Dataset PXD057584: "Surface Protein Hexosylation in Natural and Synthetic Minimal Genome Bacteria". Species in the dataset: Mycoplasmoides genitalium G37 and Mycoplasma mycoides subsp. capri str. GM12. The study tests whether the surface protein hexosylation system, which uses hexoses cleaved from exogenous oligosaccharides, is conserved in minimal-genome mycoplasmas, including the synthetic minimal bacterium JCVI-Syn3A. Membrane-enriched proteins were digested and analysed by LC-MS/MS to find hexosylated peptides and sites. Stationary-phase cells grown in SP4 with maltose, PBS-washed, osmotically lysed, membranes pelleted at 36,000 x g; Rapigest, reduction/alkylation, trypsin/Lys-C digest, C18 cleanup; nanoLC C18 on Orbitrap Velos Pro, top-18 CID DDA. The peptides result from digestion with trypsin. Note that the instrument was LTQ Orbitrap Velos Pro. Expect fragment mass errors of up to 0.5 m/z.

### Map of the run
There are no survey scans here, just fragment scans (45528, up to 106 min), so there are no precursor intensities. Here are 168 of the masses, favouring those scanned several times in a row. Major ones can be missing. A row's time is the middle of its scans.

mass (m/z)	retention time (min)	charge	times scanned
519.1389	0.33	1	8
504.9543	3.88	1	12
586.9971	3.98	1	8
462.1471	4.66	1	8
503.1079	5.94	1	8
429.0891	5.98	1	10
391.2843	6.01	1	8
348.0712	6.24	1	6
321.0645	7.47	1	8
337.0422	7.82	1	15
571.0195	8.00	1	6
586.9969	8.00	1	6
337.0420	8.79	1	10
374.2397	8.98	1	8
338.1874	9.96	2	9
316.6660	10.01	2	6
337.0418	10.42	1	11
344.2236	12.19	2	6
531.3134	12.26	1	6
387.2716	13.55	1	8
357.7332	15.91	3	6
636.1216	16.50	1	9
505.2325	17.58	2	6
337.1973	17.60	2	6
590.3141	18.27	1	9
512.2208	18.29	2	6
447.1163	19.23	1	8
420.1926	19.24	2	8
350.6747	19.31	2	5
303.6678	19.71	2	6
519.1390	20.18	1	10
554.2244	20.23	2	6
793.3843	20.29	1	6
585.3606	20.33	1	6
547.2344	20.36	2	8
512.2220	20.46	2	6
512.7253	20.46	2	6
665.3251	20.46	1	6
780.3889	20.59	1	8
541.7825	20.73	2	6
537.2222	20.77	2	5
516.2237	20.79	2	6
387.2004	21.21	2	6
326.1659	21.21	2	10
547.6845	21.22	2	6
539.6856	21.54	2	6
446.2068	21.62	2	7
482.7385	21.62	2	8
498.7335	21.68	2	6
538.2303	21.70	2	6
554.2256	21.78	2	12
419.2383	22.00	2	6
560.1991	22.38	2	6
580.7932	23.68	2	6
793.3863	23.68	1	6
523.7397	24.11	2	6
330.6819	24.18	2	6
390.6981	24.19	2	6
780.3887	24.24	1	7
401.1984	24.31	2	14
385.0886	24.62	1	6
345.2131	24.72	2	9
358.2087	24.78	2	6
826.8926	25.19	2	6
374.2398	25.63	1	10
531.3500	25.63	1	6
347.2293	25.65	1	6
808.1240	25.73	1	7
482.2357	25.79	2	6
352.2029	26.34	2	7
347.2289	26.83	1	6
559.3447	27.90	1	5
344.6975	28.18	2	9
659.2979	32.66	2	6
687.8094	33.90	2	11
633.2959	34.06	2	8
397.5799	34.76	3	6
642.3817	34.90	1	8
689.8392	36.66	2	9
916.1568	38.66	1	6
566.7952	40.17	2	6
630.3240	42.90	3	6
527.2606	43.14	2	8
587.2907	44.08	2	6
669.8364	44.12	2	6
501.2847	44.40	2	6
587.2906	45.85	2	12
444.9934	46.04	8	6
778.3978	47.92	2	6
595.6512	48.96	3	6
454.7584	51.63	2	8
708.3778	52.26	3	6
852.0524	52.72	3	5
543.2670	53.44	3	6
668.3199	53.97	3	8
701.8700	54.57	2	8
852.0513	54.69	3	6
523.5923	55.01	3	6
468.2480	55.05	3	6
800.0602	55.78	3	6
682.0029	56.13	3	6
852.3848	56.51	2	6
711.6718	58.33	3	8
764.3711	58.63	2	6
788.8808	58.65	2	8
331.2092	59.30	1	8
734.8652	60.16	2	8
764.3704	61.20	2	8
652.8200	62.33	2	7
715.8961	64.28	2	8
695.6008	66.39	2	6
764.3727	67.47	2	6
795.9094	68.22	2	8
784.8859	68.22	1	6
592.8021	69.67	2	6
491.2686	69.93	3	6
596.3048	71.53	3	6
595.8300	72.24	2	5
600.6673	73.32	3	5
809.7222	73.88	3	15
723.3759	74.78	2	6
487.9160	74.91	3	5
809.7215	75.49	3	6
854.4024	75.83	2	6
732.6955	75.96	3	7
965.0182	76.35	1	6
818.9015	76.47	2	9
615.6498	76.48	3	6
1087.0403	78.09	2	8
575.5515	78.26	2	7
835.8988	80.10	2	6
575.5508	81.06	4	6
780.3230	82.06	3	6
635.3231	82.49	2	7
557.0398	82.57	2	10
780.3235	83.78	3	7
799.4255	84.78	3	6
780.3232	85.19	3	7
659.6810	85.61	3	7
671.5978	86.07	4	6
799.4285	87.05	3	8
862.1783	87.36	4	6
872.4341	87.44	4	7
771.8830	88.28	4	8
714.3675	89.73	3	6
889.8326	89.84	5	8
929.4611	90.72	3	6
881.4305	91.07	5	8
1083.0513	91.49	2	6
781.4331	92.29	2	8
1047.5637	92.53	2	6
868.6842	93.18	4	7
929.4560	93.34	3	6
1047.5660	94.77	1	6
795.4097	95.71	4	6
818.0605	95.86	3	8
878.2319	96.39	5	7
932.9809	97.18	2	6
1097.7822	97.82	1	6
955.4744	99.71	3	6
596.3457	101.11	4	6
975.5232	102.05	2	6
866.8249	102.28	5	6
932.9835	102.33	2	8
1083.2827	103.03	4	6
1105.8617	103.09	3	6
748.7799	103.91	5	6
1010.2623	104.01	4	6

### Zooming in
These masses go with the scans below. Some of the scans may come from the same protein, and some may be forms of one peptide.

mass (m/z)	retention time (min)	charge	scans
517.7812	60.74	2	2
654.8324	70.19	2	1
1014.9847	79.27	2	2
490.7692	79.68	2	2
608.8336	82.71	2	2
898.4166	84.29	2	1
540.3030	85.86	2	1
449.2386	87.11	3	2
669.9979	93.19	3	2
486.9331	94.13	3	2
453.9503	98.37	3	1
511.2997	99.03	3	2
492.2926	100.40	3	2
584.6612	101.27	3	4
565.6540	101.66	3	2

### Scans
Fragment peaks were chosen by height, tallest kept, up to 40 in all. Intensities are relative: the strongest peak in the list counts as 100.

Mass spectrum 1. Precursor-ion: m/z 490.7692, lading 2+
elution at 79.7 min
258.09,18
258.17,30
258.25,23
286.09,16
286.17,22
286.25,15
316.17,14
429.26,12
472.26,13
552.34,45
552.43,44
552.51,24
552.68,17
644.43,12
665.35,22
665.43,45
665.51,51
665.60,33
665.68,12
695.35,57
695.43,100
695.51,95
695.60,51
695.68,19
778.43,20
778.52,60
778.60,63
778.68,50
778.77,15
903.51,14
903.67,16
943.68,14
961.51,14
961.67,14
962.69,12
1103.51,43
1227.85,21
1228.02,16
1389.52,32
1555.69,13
Candidate: SDLLEYLK, probability 60%
Protein: thioredoxin-dependent peroxiredoxin (TS59_0054, A0AAE2EJN1, Mycoplasma mycoides), if the peptide is right
Fragment ions: y4 552.34, y5 +L 665.51, y6 +L 778.60, b3 +SDL 316.17, b4 +L 429.26

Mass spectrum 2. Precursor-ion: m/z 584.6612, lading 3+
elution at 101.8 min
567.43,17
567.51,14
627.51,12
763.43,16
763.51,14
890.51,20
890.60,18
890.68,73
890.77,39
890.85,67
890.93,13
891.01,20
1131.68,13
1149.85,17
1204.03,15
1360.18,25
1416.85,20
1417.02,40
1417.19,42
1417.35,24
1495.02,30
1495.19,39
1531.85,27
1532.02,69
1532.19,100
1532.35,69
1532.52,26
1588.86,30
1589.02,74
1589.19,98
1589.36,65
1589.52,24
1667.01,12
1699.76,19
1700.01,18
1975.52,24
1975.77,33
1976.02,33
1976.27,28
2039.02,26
Candidate: YGDGGVDVVPIIH(cam)LLK, probability 35%
Protein: NH(3)-dependent NAD(+) synthetase (nadE, A0AAE2EI60, Mycoplasma mycoides), if the peptide is right
Fragment ions: y4 567.43, y7 +PII 890.68, y10 +DVV 1204.03, y12 +GV 1360.18, y13 +G 1417.19, y14 +D 1532.19, y15 +G 1589.19, b8 763.43

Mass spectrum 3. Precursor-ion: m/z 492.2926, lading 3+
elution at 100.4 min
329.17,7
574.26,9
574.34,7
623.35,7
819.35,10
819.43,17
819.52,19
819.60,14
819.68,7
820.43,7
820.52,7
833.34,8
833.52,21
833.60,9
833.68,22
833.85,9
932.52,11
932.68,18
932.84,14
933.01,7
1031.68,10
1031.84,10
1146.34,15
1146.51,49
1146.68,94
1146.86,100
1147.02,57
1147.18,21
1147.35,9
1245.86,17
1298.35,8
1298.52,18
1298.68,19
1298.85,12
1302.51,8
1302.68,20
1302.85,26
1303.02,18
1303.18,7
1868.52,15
Candidate: DGGVDVVPIIHLLK, probability 99%
Protein: NH(3)-dependent NAD(+) synthetase (nadE, A0AAE2EI60, Mycoplasma mycoides)
Fragment ions: y7 833.68, y8 +V 932.68, y9 +V 1031.84, y10 +D 1146.86, y10(2+) 574.26, y11 +V 1245.86, y12 +G 1302.85, b4 329.17

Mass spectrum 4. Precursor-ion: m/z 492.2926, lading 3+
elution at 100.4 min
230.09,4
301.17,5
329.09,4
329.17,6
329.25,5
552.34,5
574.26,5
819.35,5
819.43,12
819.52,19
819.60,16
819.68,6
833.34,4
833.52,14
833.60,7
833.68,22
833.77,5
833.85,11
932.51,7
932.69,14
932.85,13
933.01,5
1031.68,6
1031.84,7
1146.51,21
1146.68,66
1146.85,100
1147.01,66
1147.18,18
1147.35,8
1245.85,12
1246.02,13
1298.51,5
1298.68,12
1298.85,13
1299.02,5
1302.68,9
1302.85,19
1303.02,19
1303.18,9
Same precursor as scan 3 and at about the same time. The peaks in common include that scan's b4, y7, y8, y9, y10, y10(2+), y11 and y12.
Candidate: DGGVDVVPIIHLLK, probability 55%
Protein: NH(3)-dependent NAD(+) synthetase (nadE, A0AAE2EI60, Mycoplasma mycoides), if the peptide is right
Fragment ions: y7 833.68, y8 +V 932.69, y9 +V 1031.84, y10 +D 1146.85, y10(2+) 574.26, y11 +V 1246.02, y12 +G 1303.02, b3 +DGG 230.09, b4 +V 329.17, a4 301.17

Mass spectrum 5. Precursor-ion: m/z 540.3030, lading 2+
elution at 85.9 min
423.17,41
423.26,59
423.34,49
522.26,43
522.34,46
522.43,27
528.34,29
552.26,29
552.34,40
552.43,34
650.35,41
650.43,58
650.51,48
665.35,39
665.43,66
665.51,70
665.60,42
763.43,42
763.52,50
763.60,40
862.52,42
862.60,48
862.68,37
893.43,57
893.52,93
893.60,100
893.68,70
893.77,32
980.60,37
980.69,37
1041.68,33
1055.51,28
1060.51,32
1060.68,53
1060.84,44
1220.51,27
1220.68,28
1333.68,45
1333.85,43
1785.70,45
Candidate: VSDLLEYLK, probability 90%
Protein: thioredoxin-dependent peroxiredoxin (TS59_0054, A0AAE2EJN1, Mycoplasma mycoides)
Fragment ions: y3 +YLK 423.26, y4 +E 552.34, y5 +L 665.51, y7 +DL 893.60, y8 +S 980.69, b5 528.34

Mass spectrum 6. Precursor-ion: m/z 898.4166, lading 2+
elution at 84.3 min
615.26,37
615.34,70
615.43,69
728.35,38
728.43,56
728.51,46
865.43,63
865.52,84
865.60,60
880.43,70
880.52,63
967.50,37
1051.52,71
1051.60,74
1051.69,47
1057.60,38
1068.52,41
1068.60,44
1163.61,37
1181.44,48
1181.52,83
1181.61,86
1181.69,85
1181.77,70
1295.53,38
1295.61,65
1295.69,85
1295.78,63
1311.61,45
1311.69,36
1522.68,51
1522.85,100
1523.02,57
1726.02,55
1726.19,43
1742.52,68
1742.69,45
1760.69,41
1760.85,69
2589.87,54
Candidate: GTDNLDEWHIGYFTK, probability 90%
Protein: NH(3)-dependent NAD(+) synthetase (nadE, A0AAE2EI60, Mycoplasma mycoides)
Fragment ions: y5 615.34, y6 +I 728.43, y7 +H 865.52, y8 +W 1051.60, y10 +DE 1295.69, y12 +NL 1522.85, b9 1068.60, b10 +I 1181.61, b10-H2O or y9-NH3 1163.61

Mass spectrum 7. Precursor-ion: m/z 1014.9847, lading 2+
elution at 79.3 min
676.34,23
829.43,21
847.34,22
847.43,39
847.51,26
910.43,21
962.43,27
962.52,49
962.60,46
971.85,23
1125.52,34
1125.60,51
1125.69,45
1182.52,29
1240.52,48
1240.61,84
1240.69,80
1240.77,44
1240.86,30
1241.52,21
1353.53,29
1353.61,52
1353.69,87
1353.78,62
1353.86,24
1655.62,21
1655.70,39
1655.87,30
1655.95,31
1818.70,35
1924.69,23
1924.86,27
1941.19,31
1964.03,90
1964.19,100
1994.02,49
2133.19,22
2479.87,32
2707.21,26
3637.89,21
Candidate: PIYSSQLDYDC(cam)ANELIK, probability 90%
Protein: NH(3)-dependent NAD(+) synthetase (nadE, A0AAE2EI60, Mycoplasma mycoides)
Fragment ions: y7 847.43, y8 +D 962.52, y9 +Y 1125.60, y10 +D 1240.61, y11 +L 1353.69, y14 +SSQ 1655.70, y15 +Y 1818.70, b6 676.34, b10 1182.52, y7-H2O 829.43

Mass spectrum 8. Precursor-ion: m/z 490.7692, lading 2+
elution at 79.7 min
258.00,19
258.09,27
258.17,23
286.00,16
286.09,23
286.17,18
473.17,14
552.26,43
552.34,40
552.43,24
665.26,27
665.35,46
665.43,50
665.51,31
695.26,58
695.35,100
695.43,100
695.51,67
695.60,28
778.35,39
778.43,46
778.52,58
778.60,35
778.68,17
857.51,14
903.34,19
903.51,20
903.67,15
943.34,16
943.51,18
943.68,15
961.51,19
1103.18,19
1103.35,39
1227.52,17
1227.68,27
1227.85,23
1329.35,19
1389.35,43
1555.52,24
Candidate: SDLLEYLK, probability 75%
Protein: thioredoxin-dependent peroxiredoxin (TS59_0054, A0AAE2EJN1, Mycoplasma mycoides), if the peptide is right
Fragment ions: y4 552.26, y5 +L 665.43, y6 +L 778.52

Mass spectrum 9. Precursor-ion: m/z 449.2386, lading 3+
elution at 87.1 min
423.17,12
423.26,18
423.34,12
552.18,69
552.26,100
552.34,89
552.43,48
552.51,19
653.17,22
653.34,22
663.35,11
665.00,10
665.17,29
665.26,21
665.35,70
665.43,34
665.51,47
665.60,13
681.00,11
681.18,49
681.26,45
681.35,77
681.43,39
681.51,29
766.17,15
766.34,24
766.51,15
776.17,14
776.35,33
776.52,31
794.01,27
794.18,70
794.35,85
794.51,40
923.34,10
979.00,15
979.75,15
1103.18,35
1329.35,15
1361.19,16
Relative to scan 5, this peptide measures about 266.10 Da heavier. Recurring here: that scan's y3, y4 and y5. Moved by the same mass: scan 5's b5 to 794.35 (b7 here).
Candidate: EHVSDLLEYLK, probability 70%
Protein: thioredoxin-dependent peroxiredoxin (TS59_0054, A0AAE2EJN1, Mycoplasma mycoides), if the peptide is right
Fragment ions: y3 +YLK 423.26, y4 +E 552.26, y5 +L 665.35, b6 681.35, b7 +L 794.35, b8 +E 923.34, b6-H2O 663.35

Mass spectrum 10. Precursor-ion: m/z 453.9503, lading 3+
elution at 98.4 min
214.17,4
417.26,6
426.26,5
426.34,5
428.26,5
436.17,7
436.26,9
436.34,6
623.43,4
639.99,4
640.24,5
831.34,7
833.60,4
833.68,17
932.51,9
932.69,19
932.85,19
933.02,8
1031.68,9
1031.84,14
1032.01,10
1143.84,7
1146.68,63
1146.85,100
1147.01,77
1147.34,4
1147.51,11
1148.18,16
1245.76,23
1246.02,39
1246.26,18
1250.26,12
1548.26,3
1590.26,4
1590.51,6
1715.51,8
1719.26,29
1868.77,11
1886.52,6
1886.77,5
Compared with scan 3, the neutral mass is about 115.03 Da lighter. Recurring here: that scan's y7, y8, y9, y10 and y11. Shifted by that mass: scan 3's b4 to 214.17 (b3 here).
Candidate: GGVDVVPIIHLLK, probability 99%
Protein: NH(3)-dependent NAD(+) synthetase (nadE, A0AAE2EI60, Mycoplasma mycoides)
Fragment ions: y7 833.68, y8 +V 932.69, y9 +V 1031.84, y10 +D 1146.85, y11 +V 1246.02, b3 +GGV 214.17, b5 +DV 428.26

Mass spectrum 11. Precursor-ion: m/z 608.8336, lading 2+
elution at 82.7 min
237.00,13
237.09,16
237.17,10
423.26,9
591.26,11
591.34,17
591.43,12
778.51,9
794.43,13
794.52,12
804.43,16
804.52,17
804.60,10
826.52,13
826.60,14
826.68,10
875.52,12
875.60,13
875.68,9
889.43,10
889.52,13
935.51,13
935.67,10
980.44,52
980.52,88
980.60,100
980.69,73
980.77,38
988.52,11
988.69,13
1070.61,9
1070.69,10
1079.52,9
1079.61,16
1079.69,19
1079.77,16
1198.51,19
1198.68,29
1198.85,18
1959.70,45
Candidate: HVSDLLEYLK, probability 85%
Protein: thioredoxin-dependent peroxiredoxin (TS59_0054, A0AAE2EJN1, Mycoplasma mycoides)
Fragment ions: y3 +YLK 423.26, y6 +LLE 778.51, y8 +SD 980.60, y9 +V 1079.69, b2 +HV 237.09, b7 794.43, b9 +YL 1070.69, y7-H2O 875.60

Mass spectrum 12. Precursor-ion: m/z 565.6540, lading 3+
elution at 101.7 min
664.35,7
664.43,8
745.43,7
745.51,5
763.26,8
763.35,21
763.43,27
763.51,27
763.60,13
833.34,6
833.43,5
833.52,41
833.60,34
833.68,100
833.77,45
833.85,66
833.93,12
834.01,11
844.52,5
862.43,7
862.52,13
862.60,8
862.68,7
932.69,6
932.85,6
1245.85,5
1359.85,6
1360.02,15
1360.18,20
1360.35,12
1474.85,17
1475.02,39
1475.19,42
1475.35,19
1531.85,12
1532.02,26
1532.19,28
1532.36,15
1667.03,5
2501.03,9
Compared with scan 3, this peptide measures about 220.08 Da heavier. The peaks in common include that scan's y7, y8 and y11.
Candidate: YGDGGVDVVPIIHLLK, probability 90%
Protein: NH(3)-dependent NAD(+) synthetase (nadE, A0AAE2EI60, Mycoplasma mycoides)
Fragment ions: y7 833.68, y8 +V 932.85, y11 +VDV 1245.85, y13 +GG 1360.18, y14 +D 1475.19, y15 +G 1532.19, b7 664.43, b8 +V 763.51, b9 +V 862.52, b8-H2O 745.43, b9-H2O 844.52

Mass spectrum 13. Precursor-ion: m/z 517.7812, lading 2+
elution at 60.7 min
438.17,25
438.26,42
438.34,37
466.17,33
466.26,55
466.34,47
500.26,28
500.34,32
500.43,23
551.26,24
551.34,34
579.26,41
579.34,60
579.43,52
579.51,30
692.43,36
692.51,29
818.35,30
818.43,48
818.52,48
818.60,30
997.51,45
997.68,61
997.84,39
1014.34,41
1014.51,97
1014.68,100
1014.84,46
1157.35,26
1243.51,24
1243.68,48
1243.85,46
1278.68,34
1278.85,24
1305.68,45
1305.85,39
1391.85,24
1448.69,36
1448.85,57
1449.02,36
Candidate: ENVILSMTK, probability 85%
Protein: 30S ribosomal protein S20 (TS59_0501, A0AAE2EIZ1, Mycoplasma mycoides)
Fragment ions: y4 466.26, y5 +L 579.34, y6 +I 692.43, b4-H2O 438.26, b5-H2O 551.34

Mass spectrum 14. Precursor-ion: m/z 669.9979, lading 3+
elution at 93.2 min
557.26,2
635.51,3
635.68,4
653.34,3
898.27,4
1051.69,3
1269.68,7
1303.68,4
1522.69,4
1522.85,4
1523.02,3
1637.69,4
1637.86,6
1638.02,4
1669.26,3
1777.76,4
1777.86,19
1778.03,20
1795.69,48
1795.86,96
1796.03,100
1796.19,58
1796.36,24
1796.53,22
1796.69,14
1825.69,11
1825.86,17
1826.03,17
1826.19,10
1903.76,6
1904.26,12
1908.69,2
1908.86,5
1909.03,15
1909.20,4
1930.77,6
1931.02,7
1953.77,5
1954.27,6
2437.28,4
Candidate: unknown

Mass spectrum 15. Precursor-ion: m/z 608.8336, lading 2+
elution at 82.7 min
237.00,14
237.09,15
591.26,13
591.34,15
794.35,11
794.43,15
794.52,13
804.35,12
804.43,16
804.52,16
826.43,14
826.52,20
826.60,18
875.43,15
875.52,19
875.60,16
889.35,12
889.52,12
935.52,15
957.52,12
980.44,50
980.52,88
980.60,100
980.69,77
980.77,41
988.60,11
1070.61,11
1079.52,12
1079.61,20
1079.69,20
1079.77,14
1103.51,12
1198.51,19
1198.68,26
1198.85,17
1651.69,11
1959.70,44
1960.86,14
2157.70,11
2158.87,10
The same precursor as scan 11 and at about the same time. Shared peaks include that scan's b2, b7, b9, y8 and y9.
Candidate: HVSDLLEYLK, probability 85%
Protein: thioredoxin-dependent peroxiredoxin (TS59_0054, A0AAE2EJN1, Mycoplasma mycoides)
Fragment ions: y8 980.60, y9 +V 1079.69, b2 +HV 237.09, b7 794.43, b8 +Y 957.52, b9 +L 1070.61, y7-H2O 875.52

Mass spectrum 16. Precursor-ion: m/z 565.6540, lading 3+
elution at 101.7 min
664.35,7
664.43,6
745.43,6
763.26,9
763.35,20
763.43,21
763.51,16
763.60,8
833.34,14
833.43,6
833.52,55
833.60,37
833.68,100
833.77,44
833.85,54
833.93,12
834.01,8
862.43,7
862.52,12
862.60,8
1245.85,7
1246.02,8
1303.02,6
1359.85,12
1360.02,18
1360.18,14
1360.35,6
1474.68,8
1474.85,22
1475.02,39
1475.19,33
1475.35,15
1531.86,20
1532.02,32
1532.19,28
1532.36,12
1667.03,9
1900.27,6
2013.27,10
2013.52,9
Same precursor as scan 12 and at about the same time. Shared peaks include that scan's b7, b8, b9, y7, y11, y13, y14 and y15.
Candidate: YGDGGVDVVPIIHLLK, probability 90%
Protein: NH(3)-dependent NAD(+) synthetase (nadE, A0AAE2EI60, Mycoplasma mycoides)
Fragment ions: y7 833.68, y11 1246.02, y12 +G 1303.02, y13 +G 1360.02, y14 +D 1475.02, y15 +G 1532.02, b7 664.35, b8 +V 763.43, b9 +V 862.52, b8-H2O 745.43

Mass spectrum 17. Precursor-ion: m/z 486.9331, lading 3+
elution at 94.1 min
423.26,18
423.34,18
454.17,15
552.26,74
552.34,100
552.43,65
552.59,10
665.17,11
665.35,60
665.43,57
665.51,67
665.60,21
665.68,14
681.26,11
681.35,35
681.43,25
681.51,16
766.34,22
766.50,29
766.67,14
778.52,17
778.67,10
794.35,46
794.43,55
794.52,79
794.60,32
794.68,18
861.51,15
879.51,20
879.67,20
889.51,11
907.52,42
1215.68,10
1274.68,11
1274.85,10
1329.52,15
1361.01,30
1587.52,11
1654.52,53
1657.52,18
Relative to scan 5, the neutral mass is about 379.19 Da heavier. Shared peaks include that scan's y3, y4 and y5. Moved by the same mass: that scan's b5 to 907.52 (b8 here).
Candidate: IEHVSDLLEYLK, probability 85%
Protein: thioredoxin-dependent peroxiredoxin (TS59_0054, A0AAE2EJN1, Mycoplasma mycoides)
Fragment ions: y3 +YLK 423.34, y4 +E 552.34, y5 +L 665.51, y6 +L 778.52, b6 681.35, b7 +L 794.52, b8 +L 907.52, b8(2+) 454.17, b8-H2O 889.51

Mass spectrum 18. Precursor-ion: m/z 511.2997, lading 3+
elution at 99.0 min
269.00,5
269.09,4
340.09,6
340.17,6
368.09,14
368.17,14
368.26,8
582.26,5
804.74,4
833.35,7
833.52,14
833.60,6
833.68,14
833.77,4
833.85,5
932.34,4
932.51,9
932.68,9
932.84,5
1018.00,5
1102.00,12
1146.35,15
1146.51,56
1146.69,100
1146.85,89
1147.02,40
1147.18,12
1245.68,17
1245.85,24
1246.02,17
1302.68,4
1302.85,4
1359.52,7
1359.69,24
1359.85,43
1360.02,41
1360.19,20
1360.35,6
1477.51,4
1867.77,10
Compared with scan 3, the neutral mass is about 57.02 Da heavier. The peaks in common include that scan's y7, y8, y10, y11 and y12.
Candidate: GDGGVDVVPIIHLLK, probability 70%
Protein: NH(3)-dependent NAD(+) synthetase (nadE, A0AAE2EI60, Mycoplasma mycoides), if the peptide is right
Fragment ions: y7 833.52, y8 +V 932.68, y10 +DV 1146.69, y11 +V 1245.85, y12 +G 1302.85, y13 +G 1359.85, b4-H2O 269.00, b5-H2O 368.17, b7-H2O 582.26

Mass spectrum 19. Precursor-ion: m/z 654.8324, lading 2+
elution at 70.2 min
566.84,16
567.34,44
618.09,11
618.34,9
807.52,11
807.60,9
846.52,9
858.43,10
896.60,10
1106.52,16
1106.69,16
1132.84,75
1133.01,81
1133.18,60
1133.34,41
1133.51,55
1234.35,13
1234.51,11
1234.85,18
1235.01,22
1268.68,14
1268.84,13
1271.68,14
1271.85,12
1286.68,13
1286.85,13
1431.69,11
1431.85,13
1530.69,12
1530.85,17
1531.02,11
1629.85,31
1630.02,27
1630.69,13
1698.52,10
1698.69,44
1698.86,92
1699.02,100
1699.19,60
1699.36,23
Candidate: unassigned

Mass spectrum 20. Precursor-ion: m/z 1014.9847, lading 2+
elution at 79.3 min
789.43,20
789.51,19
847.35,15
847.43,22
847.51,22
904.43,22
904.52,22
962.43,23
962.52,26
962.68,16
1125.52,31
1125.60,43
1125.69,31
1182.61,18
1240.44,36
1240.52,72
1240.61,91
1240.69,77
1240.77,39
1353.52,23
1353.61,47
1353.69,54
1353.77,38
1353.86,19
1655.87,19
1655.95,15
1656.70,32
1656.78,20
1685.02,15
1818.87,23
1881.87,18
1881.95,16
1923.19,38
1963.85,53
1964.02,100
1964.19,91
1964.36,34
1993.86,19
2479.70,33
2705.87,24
Same precursor as scan 7 and at about the same time. The peaks in common include scan 7's b10, y7, y8, y9, y10, y11, y14 and y15.
Candidate: PIYSSQLDYDC(cam)ANELIK, probability 99%
Protein: NH(3)-dependent NAD(+) synthetase (nadE, A0AAE2EI60, Mycoplasma mycoides)
Fragment ions: y7 847.43, y8 +D 962.52, y9 +Y 1125.60, y10 +D 1240.61, y11 +L 1353.69, y14 +SSQ 1655.87, y15 +Y 1818.87, b7 789.43, b8 +D 904.52, b10 +YD 1182.61, b14 1656.70

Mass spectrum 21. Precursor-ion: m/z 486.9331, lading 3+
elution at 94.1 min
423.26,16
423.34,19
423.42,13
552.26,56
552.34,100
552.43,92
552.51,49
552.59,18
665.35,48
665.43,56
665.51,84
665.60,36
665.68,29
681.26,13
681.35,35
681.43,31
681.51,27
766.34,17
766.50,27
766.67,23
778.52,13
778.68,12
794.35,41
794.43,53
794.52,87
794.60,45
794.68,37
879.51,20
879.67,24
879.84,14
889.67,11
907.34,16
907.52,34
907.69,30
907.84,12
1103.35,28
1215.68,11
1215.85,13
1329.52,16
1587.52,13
The same precursor as scan 17 and at about the same time. The peaks in common include that scan's b6, b7, b8, y3, y4, y5 and y6.
Candidate: IEHVSDLLEYLK, probability 90%
Protein: thioredoxin-dependent peroxiredoxin (TS59_0054, A0AAE2EJN1, Mycoplasma mycoides)
Fragment ions: y3 +YLK 423.34, y4 +E 552.34, y5 +L 665.51, y6 +L 778.52, b6 681.35, b7 +L 794.52, b8 +L 907.52, b8-H2O 889.67

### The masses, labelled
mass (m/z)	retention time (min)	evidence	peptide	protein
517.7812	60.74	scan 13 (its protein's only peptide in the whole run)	ENVILSMTK	30S ribosomal protein S20 (A0AAE2EIZ1) (rests on one peptide)
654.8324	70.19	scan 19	unassigned	-
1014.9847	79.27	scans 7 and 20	PIYSSQLDYDC(cam)ANELIK	nadE
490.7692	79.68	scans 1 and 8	SDLLEYLK (uncertain)	thioredoxin-dependent peroxiredoxin (A0AAE2EJN1), if the peptide is right
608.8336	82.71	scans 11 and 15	HVSDLLEYLK	thioredoxin-dependent peroxiredoxin (A0AAE2EJN1)
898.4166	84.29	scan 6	GTDNLDEWHIGYFTK	nadE
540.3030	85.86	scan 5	VSDLLEYLK	thioredoxin-dependent peroxiredoxin (A0AAE2EJN1)
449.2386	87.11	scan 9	EHVSDLLEYLK (uncertain)	thioredoxin-dependent peroxiredoxin (A0AAE2EJN1), if the peptide is right
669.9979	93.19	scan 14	unassigned	-
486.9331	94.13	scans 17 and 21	IEHVSDLLEYLK	thioredoxin-dependent peroxiredoxin (A0AAE2EJN1)
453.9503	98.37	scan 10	GGVDVVPIIHLLK	nadE
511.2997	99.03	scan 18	GDGGVDVVPIIHLLK (uncertain)	nadE, if the peptide is right
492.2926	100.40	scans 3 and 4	DGGVDVVPIIHLLK	nadE
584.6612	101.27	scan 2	YGDGGVDVVPIIH(cam)LLK (only a guess)	nadE, if the peptide is right
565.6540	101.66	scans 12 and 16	YGDGGVDVVPIIHLLK	nadE

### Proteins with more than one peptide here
- Scans 3, 6, 7, 10, 12, 16 and 20: 5 peptides of NH(3)-dependent NAD(+) synthetase (nadE, A0AAE2EI60, Mycoplasma mycoides). These scans cover residues 59-75 and 134-164 of its 245 residues. Scans 2, 4 and 18 may belong here too.
- Scans 5, 11, 15, 17 and 21: 3 peptides of thioredoxin-dependent peroxiredoxin (TS59_0054, A0AAE2EJN1, Mycoplasma mycoides). These scans cover residues 135-146 of its 149 residues. Scans 1, 8 and 9 may belong here too.